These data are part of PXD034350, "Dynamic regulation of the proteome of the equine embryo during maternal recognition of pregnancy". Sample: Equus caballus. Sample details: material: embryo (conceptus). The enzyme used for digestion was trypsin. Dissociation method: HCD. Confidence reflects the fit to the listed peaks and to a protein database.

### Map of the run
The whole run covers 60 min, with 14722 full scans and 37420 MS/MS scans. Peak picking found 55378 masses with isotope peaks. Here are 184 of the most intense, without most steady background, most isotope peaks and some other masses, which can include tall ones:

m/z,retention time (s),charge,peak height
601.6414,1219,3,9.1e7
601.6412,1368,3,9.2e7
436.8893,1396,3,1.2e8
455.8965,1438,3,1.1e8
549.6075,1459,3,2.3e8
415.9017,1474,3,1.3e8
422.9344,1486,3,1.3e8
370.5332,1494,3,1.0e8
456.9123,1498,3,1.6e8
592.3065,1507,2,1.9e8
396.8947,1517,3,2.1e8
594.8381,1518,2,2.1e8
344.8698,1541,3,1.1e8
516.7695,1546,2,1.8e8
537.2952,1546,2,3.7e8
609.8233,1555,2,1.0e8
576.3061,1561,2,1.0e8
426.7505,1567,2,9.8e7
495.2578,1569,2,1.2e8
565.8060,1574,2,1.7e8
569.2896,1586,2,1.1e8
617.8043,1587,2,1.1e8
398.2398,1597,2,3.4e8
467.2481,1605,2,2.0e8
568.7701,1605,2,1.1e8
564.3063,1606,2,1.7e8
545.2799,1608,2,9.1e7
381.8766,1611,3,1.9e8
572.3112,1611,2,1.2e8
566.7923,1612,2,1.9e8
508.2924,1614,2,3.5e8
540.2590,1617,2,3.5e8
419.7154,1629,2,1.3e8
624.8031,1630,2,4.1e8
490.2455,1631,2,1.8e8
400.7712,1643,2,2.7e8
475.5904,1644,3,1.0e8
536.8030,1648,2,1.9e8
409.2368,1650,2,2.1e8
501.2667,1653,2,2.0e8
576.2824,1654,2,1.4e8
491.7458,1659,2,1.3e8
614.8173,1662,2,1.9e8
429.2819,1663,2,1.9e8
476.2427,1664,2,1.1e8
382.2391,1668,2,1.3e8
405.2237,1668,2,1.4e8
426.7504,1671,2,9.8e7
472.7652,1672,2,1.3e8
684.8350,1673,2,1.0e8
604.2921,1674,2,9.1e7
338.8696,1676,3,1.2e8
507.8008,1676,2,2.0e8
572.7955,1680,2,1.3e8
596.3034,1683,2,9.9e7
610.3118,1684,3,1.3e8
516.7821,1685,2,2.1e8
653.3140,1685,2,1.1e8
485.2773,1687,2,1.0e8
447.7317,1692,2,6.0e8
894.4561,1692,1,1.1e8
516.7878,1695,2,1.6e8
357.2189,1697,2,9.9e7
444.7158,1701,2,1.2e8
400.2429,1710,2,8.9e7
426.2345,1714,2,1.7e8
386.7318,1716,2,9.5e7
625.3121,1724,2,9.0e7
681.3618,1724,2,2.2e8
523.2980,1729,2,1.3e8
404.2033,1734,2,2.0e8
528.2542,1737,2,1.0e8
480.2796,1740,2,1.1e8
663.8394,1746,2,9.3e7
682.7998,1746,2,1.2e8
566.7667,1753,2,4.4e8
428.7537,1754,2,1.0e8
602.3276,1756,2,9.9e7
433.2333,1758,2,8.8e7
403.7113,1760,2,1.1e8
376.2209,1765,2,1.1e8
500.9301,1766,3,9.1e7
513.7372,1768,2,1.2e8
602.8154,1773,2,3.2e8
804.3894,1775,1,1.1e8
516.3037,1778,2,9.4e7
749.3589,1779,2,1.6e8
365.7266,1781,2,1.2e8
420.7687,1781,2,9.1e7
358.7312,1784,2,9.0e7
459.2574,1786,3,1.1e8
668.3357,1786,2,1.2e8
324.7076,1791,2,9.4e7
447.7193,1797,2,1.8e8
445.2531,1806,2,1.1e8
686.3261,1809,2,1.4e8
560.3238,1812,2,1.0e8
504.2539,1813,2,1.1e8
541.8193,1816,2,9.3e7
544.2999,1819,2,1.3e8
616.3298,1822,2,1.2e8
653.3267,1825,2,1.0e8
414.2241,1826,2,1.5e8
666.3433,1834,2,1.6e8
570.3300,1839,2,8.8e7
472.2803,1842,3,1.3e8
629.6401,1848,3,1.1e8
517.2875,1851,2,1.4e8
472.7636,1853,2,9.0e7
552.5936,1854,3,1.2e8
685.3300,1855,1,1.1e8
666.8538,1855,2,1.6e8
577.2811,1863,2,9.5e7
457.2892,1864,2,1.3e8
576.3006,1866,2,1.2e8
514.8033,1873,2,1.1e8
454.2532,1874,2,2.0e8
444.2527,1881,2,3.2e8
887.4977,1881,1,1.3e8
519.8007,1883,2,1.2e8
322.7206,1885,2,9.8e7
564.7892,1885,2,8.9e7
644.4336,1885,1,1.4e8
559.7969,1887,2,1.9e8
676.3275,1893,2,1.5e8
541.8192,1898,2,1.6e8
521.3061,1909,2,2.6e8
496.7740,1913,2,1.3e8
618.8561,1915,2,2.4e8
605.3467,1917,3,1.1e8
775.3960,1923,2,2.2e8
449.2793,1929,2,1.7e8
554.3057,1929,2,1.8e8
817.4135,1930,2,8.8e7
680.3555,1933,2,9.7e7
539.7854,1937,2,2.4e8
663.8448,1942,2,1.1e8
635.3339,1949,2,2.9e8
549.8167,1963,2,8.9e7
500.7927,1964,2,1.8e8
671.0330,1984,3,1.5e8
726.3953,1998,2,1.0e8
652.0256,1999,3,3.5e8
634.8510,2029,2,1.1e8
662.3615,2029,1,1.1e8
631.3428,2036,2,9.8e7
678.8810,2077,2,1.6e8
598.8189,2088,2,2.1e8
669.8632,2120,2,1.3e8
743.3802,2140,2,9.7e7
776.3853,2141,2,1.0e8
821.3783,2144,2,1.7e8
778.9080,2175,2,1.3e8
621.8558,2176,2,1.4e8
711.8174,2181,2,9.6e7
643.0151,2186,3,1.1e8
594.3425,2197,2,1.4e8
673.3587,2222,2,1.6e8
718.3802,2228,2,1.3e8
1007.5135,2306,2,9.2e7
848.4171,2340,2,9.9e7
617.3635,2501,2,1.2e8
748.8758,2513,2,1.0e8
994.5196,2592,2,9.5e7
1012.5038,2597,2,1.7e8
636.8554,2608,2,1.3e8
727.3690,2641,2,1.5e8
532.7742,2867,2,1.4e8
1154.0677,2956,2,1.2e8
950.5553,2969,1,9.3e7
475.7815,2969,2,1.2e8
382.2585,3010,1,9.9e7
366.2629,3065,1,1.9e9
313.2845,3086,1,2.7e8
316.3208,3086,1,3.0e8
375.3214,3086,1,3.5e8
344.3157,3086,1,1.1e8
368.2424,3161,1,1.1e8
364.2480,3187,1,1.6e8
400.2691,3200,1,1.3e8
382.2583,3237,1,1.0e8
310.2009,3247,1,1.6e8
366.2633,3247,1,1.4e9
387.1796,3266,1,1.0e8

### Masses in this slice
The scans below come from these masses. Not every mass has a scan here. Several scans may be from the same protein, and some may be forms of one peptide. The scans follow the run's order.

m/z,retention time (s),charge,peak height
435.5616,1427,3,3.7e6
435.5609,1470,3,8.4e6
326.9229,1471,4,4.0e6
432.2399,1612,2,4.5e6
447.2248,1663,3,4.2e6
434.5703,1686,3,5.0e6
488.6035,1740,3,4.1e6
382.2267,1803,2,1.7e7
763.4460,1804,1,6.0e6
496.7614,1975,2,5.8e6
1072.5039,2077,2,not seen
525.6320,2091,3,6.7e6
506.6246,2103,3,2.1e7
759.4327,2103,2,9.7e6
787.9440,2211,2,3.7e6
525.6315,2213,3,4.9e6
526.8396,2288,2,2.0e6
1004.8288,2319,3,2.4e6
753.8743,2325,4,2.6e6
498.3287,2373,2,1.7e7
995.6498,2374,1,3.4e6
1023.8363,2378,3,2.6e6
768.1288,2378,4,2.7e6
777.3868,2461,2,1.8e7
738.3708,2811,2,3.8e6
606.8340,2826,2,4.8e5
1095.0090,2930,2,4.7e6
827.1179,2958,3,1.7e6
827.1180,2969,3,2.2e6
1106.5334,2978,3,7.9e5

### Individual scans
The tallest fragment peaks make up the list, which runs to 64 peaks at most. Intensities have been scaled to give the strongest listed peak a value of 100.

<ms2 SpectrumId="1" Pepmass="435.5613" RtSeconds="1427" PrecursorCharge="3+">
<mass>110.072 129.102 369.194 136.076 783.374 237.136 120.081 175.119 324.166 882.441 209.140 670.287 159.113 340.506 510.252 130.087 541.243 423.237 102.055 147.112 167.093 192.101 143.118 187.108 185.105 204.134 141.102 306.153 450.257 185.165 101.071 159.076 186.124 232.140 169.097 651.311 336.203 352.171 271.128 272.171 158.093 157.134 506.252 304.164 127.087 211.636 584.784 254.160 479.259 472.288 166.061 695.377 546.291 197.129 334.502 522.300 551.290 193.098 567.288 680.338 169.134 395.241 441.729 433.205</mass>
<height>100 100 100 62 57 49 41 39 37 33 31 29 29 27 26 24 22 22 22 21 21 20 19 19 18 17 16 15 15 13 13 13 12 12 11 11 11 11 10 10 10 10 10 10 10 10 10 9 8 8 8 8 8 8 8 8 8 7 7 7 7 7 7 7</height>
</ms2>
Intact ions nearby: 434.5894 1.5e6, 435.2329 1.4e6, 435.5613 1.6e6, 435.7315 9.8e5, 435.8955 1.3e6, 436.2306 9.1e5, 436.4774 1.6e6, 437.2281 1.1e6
Shortlist:
1. VSVHVIEGDH(cam)R, 75%
From: Fatty acid synthase (FASN, F7DDN1), if the peptide is right
Marked peaks:
ion	m/z
y1	175.12
y2	369.19
y2^2+	185.11
y4	541.24
y4^2+	271.13
y5	670.29
y6	783.37
y7	882.44
y7^2+	441.73
y8^2+	510.25
y8^3+	340.51
b2	187.11
b4	423.24
b5	522.30
y1-NH3	158.09
y2-NH3	352.17
y7-NH3^2+	433.21
b2-H2O	169.10
a2	159.11
a4	395.24
internal VH-CO	209.14
internal VH	237.14
internal SVH-H2O	306.15
internal SVH	324.17
internal VHV	336.20
internal HVIE	479.26
immonium E	102.06
immonium H	110.07

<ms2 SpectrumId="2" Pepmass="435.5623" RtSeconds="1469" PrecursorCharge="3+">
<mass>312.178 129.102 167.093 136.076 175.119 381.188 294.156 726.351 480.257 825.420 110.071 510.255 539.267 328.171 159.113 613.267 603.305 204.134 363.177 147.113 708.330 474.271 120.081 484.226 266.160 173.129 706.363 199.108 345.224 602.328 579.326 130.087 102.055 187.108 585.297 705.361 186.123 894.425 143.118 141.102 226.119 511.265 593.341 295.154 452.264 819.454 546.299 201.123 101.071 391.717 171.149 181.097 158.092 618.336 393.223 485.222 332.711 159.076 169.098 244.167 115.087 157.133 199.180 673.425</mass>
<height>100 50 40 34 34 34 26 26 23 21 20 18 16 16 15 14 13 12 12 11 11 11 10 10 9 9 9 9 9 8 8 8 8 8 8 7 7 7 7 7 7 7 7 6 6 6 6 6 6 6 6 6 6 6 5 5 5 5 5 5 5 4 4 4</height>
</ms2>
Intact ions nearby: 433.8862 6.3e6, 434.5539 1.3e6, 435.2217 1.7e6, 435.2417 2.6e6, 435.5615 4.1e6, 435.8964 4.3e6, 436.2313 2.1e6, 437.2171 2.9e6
Shortlist:
1. VSVH(cam)VIEGDHR, 90%
From: Fatty acid synthase (FASN, F7DDN1)
Marked peaks:
ion	m/z
y1	175.12
y2	312.18
y4	484.23
y5	613.27
y6	726.35
y7	825.42
y8^2+	510.26
y10^2+	603.31
b2	187.11
b4	480.26
b5	579.33
y1-NH3	158.09
y2-NH3	295.15
b2-H2O	169.10
a2	159.11
a4	452.26
internal VH(cam)-CO	266.16
internal VH(cam)	294.16
internal SVH(cam)-H2O	363.18
internal SVH(cam)	381.19
internal VH(cam)V	393.22
immonium E	102.06
immonium H	110.07

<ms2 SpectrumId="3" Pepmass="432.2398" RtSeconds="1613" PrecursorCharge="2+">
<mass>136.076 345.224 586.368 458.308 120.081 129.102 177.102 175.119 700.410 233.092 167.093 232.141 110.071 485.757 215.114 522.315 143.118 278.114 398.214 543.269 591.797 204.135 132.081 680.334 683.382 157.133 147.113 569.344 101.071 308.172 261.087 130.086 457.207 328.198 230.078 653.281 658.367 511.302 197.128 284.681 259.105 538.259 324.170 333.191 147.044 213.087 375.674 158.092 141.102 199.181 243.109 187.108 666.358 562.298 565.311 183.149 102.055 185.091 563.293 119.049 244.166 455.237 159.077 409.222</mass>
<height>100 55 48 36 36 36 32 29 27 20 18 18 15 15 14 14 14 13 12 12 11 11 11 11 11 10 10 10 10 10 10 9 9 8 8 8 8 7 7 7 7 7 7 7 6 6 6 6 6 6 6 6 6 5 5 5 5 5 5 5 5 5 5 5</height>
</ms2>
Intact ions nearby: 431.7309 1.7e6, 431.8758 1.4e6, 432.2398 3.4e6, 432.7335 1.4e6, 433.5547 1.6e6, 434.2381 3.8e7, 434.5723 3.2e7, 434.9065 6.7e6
Shortlist:
1. QNYILGR, 75%
From: Leucine rich repeats and IQ motif containing 1 (LRRIQ1, A0A3Q2I6I2), if the peptide is right
Marked peaks:
ion	m/z
y1	175.12
y2	232.14
y3	345.22
y4	458.31
b2	243.11
y1-NH3	158.09
y3-NH3	328.20
a1	101.07
a2	215.11
immonium Y	136.08

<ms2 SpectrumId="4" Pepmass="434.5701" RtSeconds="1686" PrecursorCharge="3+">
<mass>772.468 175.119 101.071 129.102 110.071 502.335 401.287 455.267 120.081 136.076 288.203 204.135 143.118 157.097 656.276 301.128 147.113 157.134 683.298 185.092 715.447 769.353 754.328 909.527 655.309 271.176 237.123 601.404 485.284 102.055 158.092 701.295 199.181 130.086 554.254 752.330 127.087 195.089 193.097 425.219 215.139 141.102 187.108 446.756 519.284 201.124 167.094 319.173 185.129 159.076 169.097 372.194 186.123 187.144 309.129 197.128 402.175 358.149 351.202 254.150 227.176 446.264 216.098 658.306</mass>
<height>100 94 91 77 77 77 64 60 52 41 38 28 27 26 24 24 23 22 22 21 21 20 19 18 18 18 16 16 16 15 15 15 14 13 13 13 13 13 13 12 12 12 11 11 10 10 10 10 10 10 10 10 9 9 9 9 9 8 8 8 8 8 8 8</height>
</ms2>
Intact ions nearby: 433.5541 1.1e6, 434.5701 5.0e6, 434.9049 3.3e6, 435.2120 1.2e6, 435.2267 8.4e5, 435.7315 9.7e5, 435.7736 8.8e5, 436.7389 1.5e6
Shortlist:
1. (cam)-ATYHGNVTLLR, 75%
From: Fatty acid synthase (FASN, F7DDN1), if the peptide is right
Marked peaks:
ion	m/z
y1	175.12
y2	288.20
y3	401.29
y4	502.34
y5	601.40
y6	715.45
y7	772.47
y8	909.53
y8^2+	455.27
b6	701.30
y1-NH3	158.09
y2-NH3	271.18
y8-H2O^2+	446.26
y8-NH3^2+	446.76
a1	101.07
internal HG-CO	167.09
internal TL-CO	187.14
internal HG	195.09
internal TL-H2O	197.13
internal LL-CO	199.18
internal VT	201.12
internal TL	215.14
internal LL	227.18
internal YH	301.13
internal HGN	309.13
internal YHG	358.15
internal TYH	402.18
immonium H	110.07
immonium Y	136.08

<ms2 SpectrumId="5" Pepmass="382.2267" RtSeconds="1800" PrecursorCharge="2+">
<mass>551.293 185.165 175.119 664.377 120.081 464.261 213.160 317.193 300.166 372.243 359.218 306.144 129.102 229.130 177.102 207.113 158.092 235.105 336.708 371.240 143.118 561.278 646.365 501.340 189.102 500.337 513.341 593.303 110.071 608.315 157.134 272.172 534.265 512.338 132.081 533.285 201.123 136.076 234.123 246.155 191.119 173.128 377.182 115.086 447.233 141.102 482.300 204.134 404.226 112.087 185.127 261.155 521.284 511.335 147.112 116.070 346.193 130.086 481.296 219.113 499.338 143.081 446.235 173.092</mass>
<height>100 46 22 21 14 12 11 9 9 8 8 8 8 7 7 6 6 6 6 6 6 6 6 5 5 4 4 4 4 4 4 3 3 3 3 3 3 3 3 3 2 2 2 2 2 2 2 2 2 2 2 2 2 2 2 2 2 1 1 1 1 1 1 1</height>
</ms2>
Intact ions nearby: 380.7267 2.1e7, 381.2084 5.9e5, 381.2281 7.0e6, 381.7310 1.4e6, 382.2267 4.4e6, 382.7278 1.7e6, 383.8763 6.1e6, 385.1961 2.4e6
Shortlist:
1. VLSFAAR, 99%
From: Fatty acid synthase (FASN, F7DDN1)
Marked peaks:
ion	m/z
y1	175.12
y2	246.16
y3	317.19
y4	464.26
y5	551.29
y6	664.38
b2	213.16
y1-NH3	158.09
y2-NH3	229.13
y3-NH3	300.17
y4-NH3	447.23
y5-H2O	533.29
y5-NH3	534.27
y6-H2O	646.37
a2	185.17
internal AA-CO	115.09
internal AA	143.08
internal LS-CO	173.13
internal FA-CO	191.12
internal LS	201.12
internal SF-CO	207.11
internal FA	219.11
internal SF	235.11
internal SFA	306.14
internal SFAA	377.18
immonium R-NH3	112.09
immonium F	120.08

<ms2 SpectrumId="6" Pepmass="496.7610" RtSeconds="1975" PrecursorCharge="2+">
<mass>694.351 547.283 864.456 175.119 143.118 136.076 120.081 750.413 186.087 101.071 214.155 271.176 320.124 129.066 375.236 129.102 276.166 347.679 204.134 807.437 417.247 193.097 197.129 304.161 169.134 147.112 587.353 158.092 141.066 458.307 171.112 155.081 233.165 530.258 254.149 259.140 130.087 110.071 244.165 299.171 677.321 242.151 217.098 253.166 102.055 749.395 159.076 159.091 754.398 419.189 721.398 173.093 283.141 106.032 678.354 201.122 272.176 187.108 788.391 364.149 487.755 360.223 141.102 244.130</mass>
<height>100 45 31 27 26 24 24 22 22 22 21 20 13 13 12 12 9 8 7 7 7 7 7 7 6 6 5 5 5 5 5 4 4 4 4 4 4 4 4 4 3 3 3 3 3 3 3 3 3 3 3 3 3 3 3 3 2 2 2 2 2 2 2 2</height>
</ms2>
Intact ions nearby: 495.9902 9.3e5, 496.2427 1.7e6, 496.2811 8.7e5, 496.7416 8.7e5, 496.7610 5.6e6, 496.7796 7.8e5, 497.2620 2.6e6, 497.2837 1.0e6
Shortlist:
1. GAGLFD(cam)VTR, 90%
From: Tripeptidyl-peptidase 1 (TPP1, A0A9L0RFS6)
Marked peaks:
ion	m/z
y1	175.12
y2	276.17
y3	375.24
y4	547.28
y5	694.35
y5^2+	347.68
y6	807.44
y7	864.46
b2	129.07
b3	186.09
b4	299.17
y2-NH3	259.14
y4-NH3	530.26
y5-NH3	677.32
a2	101.07
a3	158.09
a4	271.18
precursor-H2O^2+	487.76
internal GL-CO	143.12
internal GL	171.11
internal VT	201.12
internal AGL	242.15
internal FD(cam)	320.12
immonium F	120.08

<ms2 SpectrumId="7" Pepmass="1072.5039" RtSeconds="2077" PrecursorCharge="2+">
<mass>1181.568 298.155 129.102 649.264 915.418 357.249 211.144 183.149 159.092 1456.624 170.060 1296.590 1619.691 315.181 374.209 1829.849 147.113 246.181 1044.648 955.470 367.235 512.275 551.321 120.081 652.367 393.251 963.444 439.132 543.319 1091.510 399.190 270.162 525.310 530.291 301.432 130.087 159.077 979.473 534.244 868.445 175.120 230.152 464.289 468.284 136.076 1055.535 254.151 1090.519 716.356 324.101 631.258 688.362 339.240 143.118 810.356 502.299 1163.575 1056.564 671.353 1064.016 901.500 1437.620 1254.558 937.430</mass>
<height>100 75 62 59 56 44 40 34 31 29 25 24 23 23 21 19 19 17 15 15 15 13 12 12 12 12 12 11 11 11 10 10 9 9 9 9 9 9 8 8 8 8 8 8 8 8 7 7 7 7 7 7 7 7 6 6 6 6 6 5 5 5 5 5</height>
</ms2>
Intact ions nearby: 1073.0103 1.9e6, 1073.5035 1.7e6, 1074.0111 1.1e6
Shortlist:
1. WKPLYC(cam)DPESSETSAFVK, 99%
From: Carboxypeptidase (SCPEP1, F7ACF3)
Marked peaks:
ion	m/z
y1	147.11
y2	246.18
y3	393.25
y4	464.29
y5	551.32
y6	652.37
y8	868.45
y9	955.47
y11	1181.57
y12	1296.59
y13	1456.62
y14	1619.69
y14^2+	810.36
y16	1829.85
y16^2+	915.42
y17^2+	979.47
b2	315.18
b4	525.31
b7	963.44
y1-H2O	129.10
y1-NH3	130.09
y10-NH3^2+	534.24
y11-H2O	1163.58
b2-NH3	298.16
b5-NH3	671.35
internal SA	159.08
internal PL-CO	183.15
internal PL	211.14
internal YC(cam)	324.10
internal KPL	339.24
internal PLY	374.21
internal YC(cam)D	439.13
internal PESSET	631.26
internal PLYC(cam)D	649.26
immonium F	120.08
immonium Y	136.08
immonium W	159.09

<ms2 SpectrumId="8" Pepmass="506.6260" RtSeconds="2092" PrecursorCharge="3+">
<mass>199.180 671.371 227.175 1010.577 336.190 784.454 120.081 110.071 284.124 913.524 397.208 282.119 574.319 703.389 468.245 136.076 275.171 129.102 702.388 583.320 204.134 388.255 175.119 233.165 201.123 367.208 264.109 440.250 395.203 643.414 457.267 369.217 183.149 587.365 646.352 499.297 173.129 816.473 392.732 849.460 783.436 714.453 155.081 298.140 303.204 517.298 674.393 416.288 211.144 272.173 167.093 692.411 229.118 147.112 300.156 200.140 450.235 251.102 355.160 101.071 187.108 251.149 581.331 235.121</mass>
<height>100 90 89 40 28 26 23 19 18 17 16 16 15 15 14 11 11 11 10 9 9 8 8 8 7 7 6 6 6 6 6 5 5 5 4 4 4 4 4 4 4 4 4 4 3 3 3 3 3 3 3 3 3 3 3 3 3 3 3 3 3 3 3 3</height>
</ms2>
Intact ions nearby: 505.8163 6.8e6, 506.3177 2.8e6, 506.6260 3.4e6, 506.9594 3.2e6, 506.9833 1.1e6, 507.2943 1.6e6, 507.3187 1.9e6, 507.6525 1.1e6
Shortlist:
1. ILSGHPPLGFLNPR, 99%
From: Tripeptidyl-peptidase 1 (TPP1, A0A9L0RFS6)
Marked peaks:
ion	m/z
y1	175.12
y2	272.17
y4	499.30
y6	703.39
y7	816.47
y8	913.52
y8^2+	457.27
y9	1010.58
y10^2+	574.32
y12^2+	646.35
b2	227.18
b7	702.39
a2	199.18
a7	674.39
internal LS-CO	173.13
internal PL-CO	183.15
internal LS	201.12
internal PL	211.14
internal HP	235.12
internal SGH-H2O	264.11
internal SGH	282.12
internal LSGH	395.20
immonium H	110.07
immonium F	120.08
Another precursor seems to contribute: LLIHQSLAGGIIGVK (3+), giving y1 147.11, y3 303.20, y4 416.29, y7 643.41, b6 692.41, y8 714.45

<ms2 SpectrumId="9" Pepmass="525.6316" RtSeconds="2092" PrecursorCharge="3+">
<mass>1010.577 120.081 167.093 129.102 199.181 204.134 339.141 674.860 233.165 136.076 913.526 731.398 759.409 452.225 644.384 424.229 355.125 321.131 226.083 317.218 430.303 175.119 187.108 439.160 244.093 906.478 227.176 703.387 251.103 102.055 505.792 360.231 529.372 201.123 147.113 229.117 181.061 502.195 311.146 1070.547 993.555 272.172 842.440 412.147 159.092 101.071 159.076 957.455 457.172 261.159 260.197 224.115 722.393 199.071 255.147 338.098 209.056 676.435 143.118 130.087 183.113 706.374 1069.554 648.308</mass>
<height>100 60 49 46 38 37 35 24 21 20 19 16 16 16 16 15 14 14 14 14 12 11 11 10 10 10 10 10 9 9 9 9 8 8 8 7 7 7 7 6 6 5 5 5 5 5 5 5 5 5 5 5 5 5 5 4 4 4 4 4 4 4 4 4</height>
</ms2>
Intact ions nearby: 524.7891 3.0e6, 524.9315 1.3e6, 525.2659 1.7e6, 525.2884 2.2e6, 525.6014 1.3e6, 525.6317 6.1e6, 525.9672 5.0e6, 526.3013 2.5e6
Against scan 8, the neutral mass is about 57.02 Da heavier. The peaks in common include that scan's b2, y1, y2, y6, y8 and y9. Moved by the same mass, divided by the ion's charge: that scan's b7 to 759.41, y12^2+ to 674.86.
Shortlist:
1. ILSGH(cam)PPLGFLNPR, 70%
From: Tripeptidyl-peptidase 1 (TPP1, A0A9L0RFS6), if the peptide is right
Marked peaks:
ion	m/z
y1	175.12
y2	272.17
y6	703.39
y8	913.53
y9	1010.58
y9^2+	505.79
y12^2+	674.86
y13^2+	731.40
b2	227.18
b7	759.41
y2-NH3	255.15
y9-NH3	993.56
y13-H2O^2+	722.39
a2	199.18
internal SGH(cam)-H2O	321.13
internal SGH(cam)	339.14
internal LSGH(cam)	452.23
immonium F	120.08

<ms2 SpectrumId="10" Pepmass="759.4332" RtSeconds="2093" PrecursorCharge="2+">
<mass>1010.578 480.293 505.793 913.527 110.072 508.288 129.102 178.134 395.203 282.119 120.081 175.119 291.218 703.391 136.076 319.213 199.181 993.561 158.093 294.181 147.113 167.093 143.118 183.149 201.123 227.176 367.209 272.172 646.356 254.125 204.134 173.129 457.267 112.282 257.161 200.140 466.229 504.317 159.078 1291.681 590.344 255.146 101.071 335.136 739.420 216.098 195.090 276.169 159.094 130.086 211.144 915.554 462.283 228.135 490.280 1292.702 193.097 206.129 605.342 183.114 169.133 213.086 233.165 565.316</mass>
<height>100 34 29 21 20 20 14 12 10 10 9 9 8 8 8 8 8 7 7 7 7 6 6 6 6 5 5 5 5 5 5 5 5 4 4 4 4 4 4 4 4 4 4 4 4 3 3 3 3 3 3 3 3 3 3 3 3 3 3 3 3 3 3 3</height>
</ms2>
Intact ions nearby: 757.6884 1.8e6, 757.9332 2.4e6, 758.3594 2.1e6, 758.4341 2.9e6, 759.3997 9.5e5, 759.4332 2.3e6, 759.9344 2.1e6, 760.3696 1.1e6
The same neutral mass as scan 8, at another charge and at about the same time. Shared peaks include scan 8's b2, y1, y2, y6, y8, y8^2+ and y9.
Shortlist:
1. ILSGHPPLGFLNPR, 99%
From: Tripeptidyl-peptidase 1 (TPP1, A0A9L0RFS6)
Marked peaks:
ion	m/z
y1	175.12
y2	272.17
y6	703.39
y8	913.53
y8^2+	457.27
y9	1010.58
y9^2+	505.79
y12	1291.68
b2	227.18
b5	508.29
b6	605.34
y1-NH3	158.09
y2-NH3	255.15
y9-NH3	993.56
b5-H2O	490.28
a2	199.18
a5	480.29
internal GH-CO	167.09
internal LS-CO	173.13
internal LS-H2O	183.11
internal PL-CO	183.15
internal GH	195.09
internal LN-CO	200.14
internal LS	201.12
internal PL	211.14
internal LN	228.14
internal SGH	282.12
internal LSGH	395.20
immonium H	110.07
immonium F	120.08

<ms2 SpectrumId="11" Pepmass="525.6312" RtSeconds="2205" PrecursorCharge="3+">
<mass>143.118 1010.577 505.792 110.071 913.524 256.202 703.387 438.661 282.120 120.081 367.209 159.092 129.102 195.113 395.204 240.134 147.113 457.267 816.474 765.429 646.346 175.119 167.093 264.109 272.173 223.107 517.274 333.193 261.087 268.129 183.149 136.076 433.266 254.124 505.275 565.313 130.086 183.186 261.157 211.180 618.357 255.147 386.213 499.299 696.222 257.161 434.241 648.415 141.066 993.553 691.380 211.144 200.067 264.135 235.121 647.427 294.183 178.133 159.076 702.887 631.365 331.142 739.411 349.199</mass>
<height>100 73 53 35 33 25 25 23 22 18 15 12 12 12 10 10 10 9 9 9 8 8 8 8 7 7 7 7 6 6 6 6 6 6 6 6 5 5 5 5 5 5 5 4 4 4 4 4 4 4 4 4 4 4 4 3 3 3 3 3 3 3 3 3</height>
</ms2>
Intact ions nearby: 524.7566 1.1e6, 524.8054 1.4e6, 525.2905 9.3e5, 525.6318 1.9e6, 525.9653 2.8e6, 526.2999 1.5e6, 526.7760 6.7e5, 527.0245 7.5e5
Relative to scan 8, this peptide measures about 57.02 Da heavier. Recurring here: that scan's y2, y4, y6, y7, y8, y8^2+, y9 and y12^2+.
Shortlist:
1. (cam)-ILSGHPPLGFLNPR, 90%
From: Tripeptidyl-peptidase 1 (TPP1, A0A9L0RFS6)
Marked peaks:
ion	m/z
y1	175.12
y2	272.17
y3	386.21
y4	499.30
y6	703.39
y7	816.47
y8	913.52
y8^2+	457.27
y9	1010.58
y9^2+	505.79
y12^2+	646.35
y13^2+	702.89
b5	565.31
y2-NH3	255.15
y9-NH3	993.55
a1	143.12
a2	256.20
internal PL-CO	183.15
internal PP	195.11
internal PL	211.14
internal HP	235.12
internal FL	261.16
internal SGH-H2O	264.11
internal SGH	282.12
internal LSGH	395.20
immonium H	110.07
immonium F	120.08

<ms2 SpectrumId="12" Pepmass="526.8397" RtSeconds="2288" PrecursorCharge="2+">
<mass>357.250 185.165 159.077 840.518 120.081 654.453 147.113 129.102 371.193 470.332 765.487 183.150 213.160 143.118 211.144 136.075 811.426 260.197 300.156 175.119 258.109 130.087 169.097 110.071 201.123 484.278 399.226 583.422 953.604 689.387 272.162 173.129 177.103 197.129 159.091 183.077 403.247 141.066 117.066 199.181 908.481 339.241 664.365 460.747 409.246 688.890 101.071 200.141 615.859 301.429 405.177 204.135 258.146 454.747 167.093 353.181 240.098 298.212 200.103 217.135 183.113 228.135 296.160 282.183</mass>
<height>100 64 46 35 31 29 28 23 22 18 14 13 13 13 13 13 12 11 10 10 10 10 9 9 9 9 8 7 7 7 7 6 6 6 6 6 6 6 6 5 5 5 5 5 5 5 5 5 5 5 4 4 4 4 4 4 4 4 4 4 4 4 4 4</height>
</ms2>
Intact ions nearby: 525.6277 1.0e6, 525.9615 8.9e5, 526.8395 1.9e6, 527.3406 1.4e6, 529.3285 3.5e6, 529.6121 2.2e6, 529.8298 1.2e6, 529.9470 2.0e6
Shortlist:
1. VLE(cam)ALLPLK, 90%
From: Fatty acid synthase (FASN, F7DDN1)
Marked peaks:
ion	m/z
y1	147.11
y2	260.20
y3	357.25
y4	470.33
y5	583.42
y6	654.45
y7	840.52
y8	953.60
b2	213.16
b3	399.23
y1-H2O	129.10
y1-NH3	130.09
y3-H2O	339.24
a2	185.17
internal LP-CO	183.15
internal LP	211.14
internal E(cam)A-H2O	240.10
internal E(cam)A	258.11
internal LE(cam)-CO	272.16
internal ALL	298.21
internal LE(cam)	300.16
internal LE(cam)A-H2O	353.18
internal LE(cam)A	371.19
internal LE(cam)AL	484.28

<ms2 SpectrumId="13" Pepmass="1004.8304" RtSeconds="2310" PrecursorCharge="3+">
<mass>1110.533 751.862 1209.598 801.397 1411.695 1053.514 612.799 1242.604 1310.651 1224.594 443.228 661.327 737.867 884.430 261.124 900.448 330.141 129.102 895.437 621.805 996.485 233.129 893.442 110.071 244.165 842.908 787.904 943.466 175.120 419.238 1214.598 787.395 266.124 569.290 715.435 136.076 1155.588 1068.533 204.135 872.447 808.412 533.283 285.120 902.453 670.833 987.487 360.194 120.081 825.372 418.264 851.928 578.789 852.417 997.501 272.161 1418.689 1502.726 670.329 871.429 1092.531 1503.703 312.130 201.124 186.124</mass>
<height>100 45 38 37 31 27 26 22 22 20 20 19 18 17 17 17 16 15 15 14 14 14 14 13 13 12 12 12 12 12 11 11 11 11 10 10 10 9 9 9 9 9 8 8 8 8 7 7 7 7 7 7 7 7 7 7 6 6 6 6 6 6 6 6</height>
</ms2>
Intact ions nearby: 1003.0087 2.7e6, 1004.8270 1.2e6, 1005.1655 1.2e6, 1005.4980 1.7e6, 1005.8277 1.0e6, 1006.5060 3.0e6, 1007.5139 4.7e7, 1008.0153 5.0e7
Shortlist:
1. HQFRPSFPASSPYVTTVGGTSFQNPFR, 99%
From: Tripeptidyl-peptidase 1 (TPP1, A0A9L0RFS6)
Marked peaks:
ion	m/z
y1	175.12
y3	419.24
y4	533.28
y6	808.41
y7	895.44
y8	996.49
y9	1053.51
y10	1110.53
y11	1209.60
y12	1310.65
y13	1411.70
b2	266.12
b4	569.29
b7	900.45
b8	997.50
b9	1068.53
b11	1242.60
b11^2+	621.81
b12^2+	670.33
b13	1502.73
b13^2+	751.86
b14^2+	801.40
b15^2+	851.93
b16^2+	902.45
y10-H2O	1092.53
b11-H2O	1224.59
b11-H2O^2+	612.80
b12-H2O^2+	661.33
b15-H2O^2+	842.91
b16-H2O^2+	893.44
b17-NH3^2+	943.47
a7	872.45
internal VT	201.12
internal PY-CO	233.13
internal PY	261.12
internal PYV	360.19
immonium H	110.07
immonium F	120.08
immonium Y	136.08
b12^2+ M+1	670.83

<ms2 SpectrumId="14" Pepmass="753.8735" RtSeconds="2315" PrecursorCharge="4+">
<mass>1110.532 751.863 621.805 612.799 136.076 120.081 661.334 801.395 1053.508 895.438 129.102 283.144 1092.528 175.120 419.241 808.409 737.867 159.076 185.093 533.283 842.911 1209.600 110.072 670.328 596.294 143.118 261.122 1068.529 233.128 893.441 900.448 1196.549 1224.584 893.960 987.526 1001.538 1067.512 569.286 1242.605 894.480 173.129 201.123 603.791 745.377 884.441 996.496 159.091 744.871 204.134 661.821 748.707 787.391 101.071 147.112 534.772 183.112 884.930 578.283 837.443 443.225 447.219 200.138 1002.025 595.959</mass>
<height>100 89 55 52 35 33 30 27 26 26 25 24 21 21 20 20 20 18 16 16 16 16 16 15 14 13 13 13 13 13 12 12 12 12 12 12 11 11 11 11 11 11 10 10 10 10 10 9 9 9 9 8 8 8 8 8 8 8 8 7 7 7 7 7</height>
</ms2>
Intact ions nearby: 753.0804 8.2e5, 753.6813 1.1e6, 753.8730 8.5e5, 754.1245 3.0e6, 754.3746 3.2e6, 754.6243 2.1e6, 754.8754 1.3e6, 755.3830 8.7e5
The same neutral mass as scan 13, at another charge and at about the same time. The peaks in common include that scan's y3, y4, y6, y7, y8, y9, y10 and y11.
Shortlist:
1. HQFRPSFPASSPYVTTVGGTSFQNPFR, 99%
From: Tripeptidyl-peptidase 1 (TPP1, A0A9L0RFS6)
Marked peaks:
ion	m/z
y1	175.12
y3	419.24
y4	533.28
y5	661.33
y6	808.41
y7	895.44
y8	996.50
y9	1053.51
y10	1110.53
y11	1209.60
b4	569.29
b7	900.45
b9	1068.53
b9^2+	534.77
b10^2+	578.28
b11	1242.61
b11^2+	621.81
b12^2+	670.33
b12^3+	447.22
b13^2+	751.86
b14^2+	801.40
y10-H2O	1092.53
y11-H2O^2+	596.29
b11-H2O	1224.58
b11-H2O^2+	612.80
b12-NH3^2+	661.82
b15-H2O^2+	842.91
b16-H2O^2+	893.44
internal AS	159.08
internal VT-CO	173.13
internal VT-H2O	183.11
internal PS	185.09
internal VT	201.12
internal PY-CO	233.13
internal PY	261.12
immonium Q	101.07
immonium H	110.07
immonium F	120.08
immonium Y	136.08

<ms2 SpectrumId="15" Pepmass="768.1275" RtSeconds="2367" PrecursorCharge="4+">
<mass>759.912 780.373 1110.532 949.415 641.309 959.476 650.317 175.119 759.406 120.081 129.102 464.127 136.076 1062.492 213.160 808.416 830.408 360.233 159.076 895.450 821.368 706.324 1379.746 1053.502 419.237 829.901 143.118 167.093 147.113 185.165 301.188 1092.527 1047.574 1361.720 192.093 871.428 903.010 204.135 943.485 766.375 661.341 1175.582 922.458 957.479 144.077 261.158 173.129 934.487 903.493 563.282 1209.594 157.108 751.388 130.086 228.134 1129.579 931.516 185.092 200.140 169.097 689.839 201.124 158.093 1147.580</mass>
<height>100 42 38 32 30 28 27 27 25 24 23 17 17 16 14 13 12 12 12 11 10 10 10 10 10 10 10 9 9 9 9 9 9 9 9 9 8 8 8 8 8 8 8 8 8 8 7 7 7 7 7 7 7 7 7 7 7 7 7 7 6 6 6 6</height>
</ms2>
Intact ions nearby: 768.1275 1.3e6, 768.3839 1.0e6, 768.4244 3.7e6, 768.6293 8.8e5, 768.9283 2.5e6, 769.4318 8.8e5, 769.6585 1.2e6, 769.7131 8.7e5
Shortlist:
1. H(cam)QFRPSFPASSPYVTTVGGTSFQNPFR, 35%
2. (cam)-HQFRPSFPASSPYVTTVGGTSFQNPFR, 30%
Localization is not certain.
From: Tripeptidyl-peptidase 1 (TPP1, A0A9L0RFS6), if the peptide is right
Marked peaks for the first candidate:
ion	m/z
y1	175.12
y3	419.24
y5	661.34
y6	808.42
y7	895.45
y9	1053.50
y10	1110.53
y11	1209.59
b7	957.48
b9^2+	563.28
b11^2+	650.32
b13^2+	780.37
b14^2+	829.90
y1-H2O	157.11
y1-NH3	158.09
y10-H2O	1092.53
b11-H2O^2+	641.31
b12-H2O^2+	689.84
b15-H2O^2+	871.43
b16-NH3^2+	922.46
a1	167.09
immonium F	120.08
immonium Y	136.08
b14^2+ M+1	830.41

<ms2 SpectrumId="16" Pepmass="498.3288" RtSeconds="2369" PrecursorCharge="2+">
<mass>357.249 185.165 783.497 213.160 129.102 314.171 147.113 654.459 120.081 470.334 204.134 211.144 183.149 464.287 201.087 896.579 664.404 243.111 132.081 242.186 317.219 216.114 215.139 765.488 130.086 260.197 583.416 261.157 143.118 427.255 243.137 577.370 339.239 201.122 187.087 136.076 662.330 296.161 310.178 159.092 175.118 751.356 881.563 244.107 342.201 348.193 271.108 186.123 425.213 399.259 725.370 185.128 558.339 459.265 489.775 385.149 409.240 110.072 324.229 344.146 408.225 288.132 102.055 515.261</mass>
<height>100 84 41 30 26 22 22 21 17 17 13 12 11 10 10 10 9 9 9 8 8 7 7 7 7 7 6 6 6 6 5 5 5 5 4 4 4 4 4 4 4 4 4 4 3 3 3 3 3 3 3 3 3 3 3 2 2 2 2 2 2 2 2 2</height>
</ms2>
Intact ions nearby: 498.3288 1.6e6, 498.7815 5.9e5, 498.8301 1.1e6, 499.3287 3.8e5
Compared with scan 12, this peptide measures about 57.02 Da lighter. Recurring here: that scan's b2, y1, y2, y3, y4, y5 and y6. Shifted by that mass: scan 12's b3 to 342.20, y7 to 783.50, y8 to 896.58.
Shortlist:
1. VLEALLPLK, 99%
From: Fatty acid synthase (FASN, F7DDN1)
Marked peaks:
ion	m/z
y1	147.11
y2	260.20
y3	357.25
y4	470.33
y5	583.42
y6	654.46
y7	783.50
y8	896.58
b2	213.16
b3	342.20
y1-H2O	129.10
y1-NH3	130.09
y2-H2O	242.19
y3-H2O	339.24
y7-H2O	765.49
a2	185.17
internal LP-CO	183.15
internal AL	185.13
internal EA	201.09
internal LP	211.14
internal LEA-H2O	296.16
internal LEA	314.17
internal LLP	324.23
internal LEAL	427.26
immonium E	102.06

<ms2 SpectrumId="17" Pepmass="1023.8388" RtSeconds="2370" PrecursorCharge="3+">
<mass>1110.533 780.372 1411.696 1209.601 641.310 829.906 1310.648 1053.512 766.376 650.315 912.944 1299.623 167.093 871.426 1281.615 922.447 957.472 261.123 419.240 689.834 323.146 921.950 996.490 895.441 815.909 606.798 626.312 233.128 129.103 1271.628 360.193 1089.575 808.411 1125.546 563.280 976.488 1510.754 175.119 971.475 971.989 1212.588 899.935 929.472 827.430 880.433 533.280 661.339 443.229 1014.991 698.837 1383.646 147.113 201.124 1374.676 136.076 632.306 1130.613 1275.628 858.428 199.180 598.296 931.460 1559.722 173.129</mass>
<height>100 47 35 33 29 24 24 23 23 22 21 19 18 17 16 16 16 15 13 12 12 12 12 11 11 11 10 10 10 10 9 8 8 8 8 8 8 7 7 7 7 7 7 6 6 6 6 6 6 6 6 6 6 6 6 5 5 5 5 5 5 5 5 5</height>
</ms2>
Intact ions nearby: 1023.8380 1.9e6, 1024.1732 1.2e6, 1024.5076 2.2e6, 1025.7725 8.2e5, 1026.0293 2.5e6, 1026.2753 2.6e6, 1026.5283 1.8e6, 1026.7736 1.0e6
Shortlist:
1. H(cam)QFRPSFPASSPYVTTVGGTSFQNPFR, 40%
2. (cam)-HQFRPSFPASSPYVTTVGGTSFQNPFR, 30%
Localization is not certain.
From: Tripeptidyl-peptidase 1 (TPP1, A0A9L0RFS6), if the peptide is right
Marked peaks for the first candidate:
ion	m/z
y1	175.12
y3	419.24
y4	533.28
y5	661.34
y6	808.41
y7	895.44
y8	996.49
y9	1053.51
y10	1110.53
y11	1209.60
y12	1310.65
y13	1411.70
y14	1510.75
b2	323.15
b4	626.31
b7	957.47
b9	1125.55
b9^2+	563.28
b10	1212.59
b10^2+	606.80
b11	1299.62
b11^2+	650.32
b12^2+	698.84
b13	1559.72
b13^2+	780.37
b14^2+	829.91
b15^2+	880.43
b11-H2O	1281.62
b11-H2O^2+	641.31
b12-H2O^2+	689.83
b15-H2O^2+	871.43
b16-H2O^2+	921.95
b16-NH3^2+	922.45
b17-H2O^2+	971.48
a1	167.09
a7	929.47
a11	1271.63
internal VT-CO	173.13
internal VT	201.12
internal PY-CO	233.13
internal PY	261.12
internal PYV	360.19
immonium Y	136.08

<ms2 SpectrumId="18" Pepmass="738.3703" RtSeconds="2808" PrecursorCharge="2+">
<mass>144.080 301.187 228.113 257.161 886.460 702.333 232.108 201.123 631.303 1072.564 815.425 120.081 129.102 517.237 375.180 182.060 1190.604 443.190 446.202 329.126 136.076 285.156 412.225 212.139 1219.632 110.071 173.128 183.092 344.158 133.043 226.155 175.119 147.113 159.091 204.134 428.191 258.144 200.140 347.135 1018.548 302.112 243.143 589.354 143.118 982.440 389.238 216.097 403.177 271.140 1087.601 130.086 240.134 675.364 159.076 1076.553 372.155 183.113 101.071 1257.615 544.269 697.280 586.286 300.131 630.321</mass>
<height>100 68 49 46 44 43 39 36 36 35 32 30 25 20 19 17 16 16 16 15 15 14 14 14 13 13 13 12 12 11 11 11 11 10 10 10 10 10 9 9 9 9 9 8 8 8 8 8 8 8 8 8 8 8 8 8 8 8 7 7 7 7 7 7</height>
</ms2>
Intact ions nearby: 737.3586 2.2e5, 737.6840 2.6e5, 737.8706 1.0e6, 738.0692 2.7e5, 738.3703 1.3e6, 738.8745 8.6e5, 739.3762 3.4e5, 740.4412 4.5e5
Shortlist:
1. DIC(cam)ND(cam)VLSLLEK, 20%
2. (cam)-DIC(cam)NDVLSLLEK, 10%
3. D(cam)IC(cam)NDVLSLLEK, 10%
Localization is not certain.
From: Tyrosine 3-monooxygenase/tryptophan 5-monooxygenase activation protein zeta (YWHAZ, A0A9L0SRR1), if the peptide is right
Marked peaks for the first candidate:
ion	m/z
y1	147.11
y3	389.24
y5	589.35
y9	1087.60
y1-H2O	129.10
y1-NH3	130.09
y2-H2O	258.14
a2	201.12
immonium C(cam)	133.04

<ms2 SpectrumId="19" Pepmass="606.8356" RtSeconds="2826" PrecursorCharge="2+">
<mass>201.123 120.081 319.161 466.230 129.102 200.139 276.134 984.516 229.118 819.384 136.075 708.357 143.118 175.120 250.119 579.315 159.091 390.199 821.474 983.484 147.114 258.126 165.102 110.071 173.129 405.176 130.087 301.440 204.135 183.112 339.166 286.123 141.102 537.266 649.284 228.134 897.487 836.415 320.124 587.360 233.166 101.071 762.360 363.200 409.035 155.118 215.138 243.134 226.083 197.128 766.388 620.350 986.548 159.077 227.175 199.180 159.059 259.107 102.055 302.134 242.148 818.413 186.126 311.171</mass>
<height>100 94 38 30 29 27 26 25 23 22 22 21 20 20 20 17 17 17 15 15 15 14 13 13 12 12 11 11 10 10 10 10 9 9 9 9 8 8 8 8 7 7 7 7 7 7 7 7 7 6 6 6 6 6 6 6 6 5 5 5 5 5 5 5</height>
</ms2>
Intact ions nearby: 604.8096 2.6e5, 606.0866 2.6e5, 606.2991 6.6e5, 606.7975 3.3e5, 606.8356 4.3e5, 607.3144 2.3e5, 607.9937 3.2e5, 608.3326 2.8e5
Shortlist:
1. NLSFYWILR with an M+1 precursor, 50%
From: Carboxypeptidase (SCPEP1, F7ACF3), if the peptide is right
Marked peaks:
ion	m/z
y1	175.12
y4	587.36
y6	897.49
y7	984.52
b2	228.13
a2	200.14
immonium F	120.08
immonium Y	136.08
immonium W	159.09

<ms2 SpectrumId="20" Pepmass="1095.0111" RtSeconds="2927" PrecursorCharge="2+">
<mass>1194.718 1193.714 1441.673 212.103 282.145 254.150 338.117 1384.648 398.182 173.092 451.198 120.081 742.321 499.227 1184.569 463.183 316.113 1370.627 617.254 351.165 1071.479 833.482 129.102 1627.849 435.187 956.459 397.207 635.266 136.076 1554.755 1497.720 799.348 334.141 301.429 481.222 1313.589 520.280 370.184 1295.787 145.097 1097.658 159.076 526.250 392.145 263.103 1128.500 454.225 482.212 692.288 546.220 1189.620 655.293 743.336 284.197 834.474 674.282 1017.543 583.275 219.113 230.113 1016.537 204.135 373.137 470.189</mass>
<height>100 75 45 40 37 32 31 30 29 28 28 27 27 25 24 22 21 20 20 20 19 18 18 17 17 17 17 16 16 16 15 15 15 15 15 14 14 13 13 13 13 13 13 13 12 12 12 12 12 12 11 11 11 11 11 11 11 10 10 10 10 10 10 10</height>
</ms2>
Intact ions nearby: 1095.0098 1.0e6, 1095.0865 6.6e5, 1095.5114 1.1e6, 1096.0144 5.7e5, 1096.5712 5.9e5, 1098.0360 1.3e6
Shortlist:
1. TAFDEAIAE(cam)LDTLSEESYK, 70%
From: Tyrosine 3-monooxygenase/tryptophan 5-monooxygenase activation protein zeta (YWHAZ, A0A9L0SRR1), if the peptide is right
Marked peaks:
ion	m/z
y3	397.21
y4	526.25
y5	655.29
y6	742.32
y8	956.46
y9	1071.48
y10	1184.57
y11	1370.63
y12	1441.67
y13	1554.76
b2	173.09
b4	435.19
b6	635.27
y1-H2O	129.10
b5-H2O	546.22
b6-H2O	617.25
a2	145.10
internal DEA	316.11
internal AFD	334.14
internal FDE	392.15
internal AFDE	463.18
immonium F	120.08
immonium Y	136.08

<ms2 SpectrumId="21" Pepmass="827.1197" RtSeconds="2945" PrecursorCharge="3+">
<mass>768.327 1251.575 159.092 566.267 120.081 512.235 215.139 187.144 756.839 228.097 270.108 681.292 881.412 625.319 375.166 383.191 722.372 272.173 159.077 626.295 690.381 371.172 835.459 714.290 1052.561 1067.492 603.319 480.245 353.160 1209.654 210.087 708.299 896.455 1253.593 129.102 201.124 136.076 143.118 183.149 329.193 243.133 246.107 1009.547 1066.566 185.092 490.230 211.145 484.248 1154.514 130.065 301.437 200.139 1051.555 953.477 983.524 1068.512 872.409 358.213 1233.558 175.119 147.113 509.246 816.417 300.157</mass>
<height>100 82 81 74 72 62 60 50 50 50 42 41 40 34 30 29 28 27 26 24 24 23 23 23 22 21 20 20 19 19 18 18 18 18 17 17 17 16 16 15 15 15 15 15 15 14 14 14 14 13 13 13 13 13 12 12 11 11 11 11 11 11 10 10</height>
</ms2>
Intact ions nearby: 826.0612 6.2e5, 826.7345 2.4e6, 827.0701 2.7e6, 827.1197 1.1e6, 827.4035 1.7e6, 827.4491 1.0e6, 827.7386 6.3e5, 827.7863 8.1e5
Shortlist:
1. TLLEGSGLESILSIIHSSLAE(cam)PR, 25%
From: Fatty acid synthase (FASN, F7DDN1), if the peptide is right
Marked peaks:
ion	m/z
y1	175.12
y2	272.17
y7	816.42
y8	953.48
y9	1066.57
y12^2+	690.38
y18^2+	983.52
b2	215.14
y5-NH3	625.32
a2	187.14

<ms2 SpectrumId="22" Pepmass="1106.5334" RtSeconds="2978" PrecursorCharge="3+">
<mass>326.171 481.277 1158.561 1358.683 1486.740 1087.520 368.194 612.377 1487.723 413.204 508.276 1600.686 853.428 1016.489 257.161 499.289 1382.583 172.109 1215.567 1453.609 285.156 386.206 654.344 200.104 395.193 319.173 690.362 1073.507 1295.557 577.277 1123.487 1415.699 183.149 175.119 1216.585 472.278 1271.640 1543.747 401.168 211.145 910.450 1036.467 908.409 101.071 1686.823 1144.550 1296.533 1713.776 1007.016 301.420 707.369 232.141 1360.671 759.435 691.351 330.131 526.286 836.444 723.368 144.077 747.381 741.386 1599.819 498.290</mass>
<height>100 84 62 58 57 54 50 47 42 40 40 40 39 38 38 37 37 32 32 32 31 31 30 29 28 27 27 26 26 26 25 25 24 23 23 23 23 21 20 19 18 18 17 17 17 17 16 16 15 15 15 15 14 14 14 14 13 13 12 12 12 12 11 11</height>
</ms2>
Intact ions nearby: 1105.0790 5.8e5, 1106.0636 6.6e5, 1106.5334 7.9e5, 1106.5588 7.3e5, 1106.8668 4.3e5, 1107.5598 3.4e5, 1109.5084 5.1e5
Shortlist:
1. VN(deam)TEFMKAAARGLTLLFASGDSGAGC(cam)WSVSGR, 80%
2. VNTEFMKAAARGLTLLFASGDSGAGC(cam)WSVSGR with an M+1 precursor, 5%
The 1 Da shift has two readings: isotope or deamidation.
From: Tripeptidyl-peptidase 1 (TPP1, A0A9L0RFS6)
Marked peaks for the first candidate:
ion	m/z
y1	175.12
y2	232.14
y3	319.17
y6	691.35
y8	908.41
y10	1036.47
y11	1123.49
y13	1295.56
y14	1382.58
y15	1453.61
y16	1600.69
y17	1713.78
b30^2+	1543.75

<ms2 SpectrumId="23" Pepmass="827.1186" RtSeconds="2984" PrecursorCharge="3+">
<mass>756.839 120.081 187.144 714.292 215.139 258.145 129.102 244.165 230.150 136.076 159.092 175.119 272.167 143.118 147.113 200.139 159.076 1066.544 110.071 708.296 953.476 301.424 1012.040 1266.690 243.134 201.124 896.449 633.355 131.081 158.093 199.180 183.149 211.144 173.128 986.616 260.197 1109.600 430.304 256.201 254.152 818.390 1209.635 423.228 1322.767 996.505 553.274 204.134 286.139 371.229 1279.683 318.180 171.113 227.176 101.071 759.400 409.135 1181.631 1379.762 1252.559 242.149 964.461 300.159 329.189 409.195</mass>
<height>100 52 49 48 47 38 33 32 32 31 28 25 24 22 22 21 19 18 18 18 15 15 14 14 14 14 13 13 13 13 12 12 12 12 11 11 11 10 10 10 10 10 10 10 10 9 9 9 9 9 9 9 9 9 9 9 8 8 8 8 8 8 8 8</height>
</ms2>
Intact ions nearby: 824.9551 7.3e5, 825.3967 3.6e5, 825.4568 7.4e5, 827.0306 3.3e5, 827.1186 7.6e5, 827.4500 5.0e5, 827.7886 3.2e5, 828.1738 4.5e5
Shortlist:
1. TLLEGSGLESILSIIH(cam)SSLAEPR, 40%
From: Fatty acid synthase (FASN, F7DDN1), if the peptide is right
Marked peaks:
ion	m/z
y1	175.12
y2	272.17
y7	759.40
y8	953.48
y9	1066.54
y11	1266.69
y12	1379.76
y19^2+	1012.04
b2	215.14
y1-NH3	158.09
a2	187.14
internal SGL	258.15
immonium H	110.07

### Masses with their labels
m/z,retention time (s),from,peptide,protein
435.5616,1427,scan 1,VSVHVIEGDH(cam)R (uncertain),"FASN, if the peptide is right"
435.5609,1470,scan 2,VSVH(cam)VIEGDHR,FASN
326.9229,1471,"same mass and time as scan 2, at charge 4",VSVH(cam)VIEGDHR,FASN
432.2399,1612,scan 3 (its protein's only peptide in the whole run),QNYILGR (uncertain),"LRRIQ1, if the peptide is right (rests on one peptide)"
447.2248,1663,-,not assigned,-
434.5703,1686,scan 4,(cam)-ATYHGNVTLLR (uncertain),"FASN, if the peptide is right"
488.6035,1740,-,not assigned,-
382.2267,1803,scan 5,VLSFAAR,FASN
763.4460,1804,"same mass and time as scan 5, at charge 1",VLSFAAR,FASN
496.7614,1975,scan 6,GAGLFD(cam)VTR,TPP1
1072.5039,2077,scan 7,WKPLYC(cam)DPESSETSAFVK,SCPEP1
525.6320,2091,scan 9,ILSGH(cam)PPLGFLNPR (uncertain),"TPP1, if the peptide is right"
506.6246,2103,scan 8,ILSGHPPLGFLNPR,TPP1
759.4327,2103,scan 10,ILSGHPPLGFLNPR,TPP1
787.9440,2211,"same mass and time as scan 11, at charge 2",(cam)-ILSGHPPLGFLNPR,TPP1
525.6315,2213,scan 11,(cam)-ILSGHPPLGFLNPR,TPP1
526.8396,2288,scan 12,VLE(cam)ALLPLK,FASN
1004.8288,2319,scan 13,HQFRPSFPASSPYVTTVGGTSFQNPFR,TPP1
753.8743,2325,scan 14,HQFRPSFPASSPYVTTVGGTSFQNPFR,TPP1
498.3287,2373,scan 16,VLEALLPLK,FASN
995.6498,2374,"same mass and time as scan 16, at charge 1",VLEALLPLK,FASN
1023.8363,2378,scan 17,H(cam)QFRPSFPASSPYVTTVGGTSFQNPFR (only a guess),"TPP1, if the peptide is right"
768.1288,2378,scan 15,H(cam)QFRPSFPASSPYVTTVGGTSFQNPFR (only a guess),"TPP1, if the peptide is right"
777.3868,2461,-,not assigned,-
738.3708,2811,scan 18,DIC(cam)ND(cam)VLSLLEK (only a guess),"YWHAZ, if the peptide is right"
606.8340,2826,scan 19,NLSFYWILR with an M+1 precursor (uncertain),"SCPEP1, if the peptide is right"
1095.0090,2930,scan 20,TAFDEAIAE(cam)LDTLSEESYK (uncertain),"YWHAZ, if the peptide is right"
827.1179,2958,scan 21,TLLEGSGLESILSIIHSSLAE(cam)PR (only a guess),"FASN, if the peptide is right"
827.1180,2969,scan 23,TLLEGSGLESILSIIH(cam)SSLAEPR (only a guess),"FASN, if the peptide is right"
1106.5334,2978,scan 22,VN(deam)TEFMKAAARGLTLLFASGDSGAGC(cam)WSVSGR (uncertain),TPP1

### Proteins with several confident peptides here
- Scans 2, 5, 12 and 16: 3 peptides of Fatty acid synthase (FASN, F7DDN1). These scans cover residues 2466-2474, 2498-2504 and 2555-2565 of its 2594 residues. Scans 1, 4, 21 and 23 may belong here too.
- Scans 6, 8, 10, 11, 13, 14 and 22: 4 peptides of Tripeptidyl-peptidase 1 (TPP1, A0A9L0RFS6). These scans cover residues 302-360, 455-468 and 474-482 of its 525 residues. Scans 9, 15 and 17 may belong here too.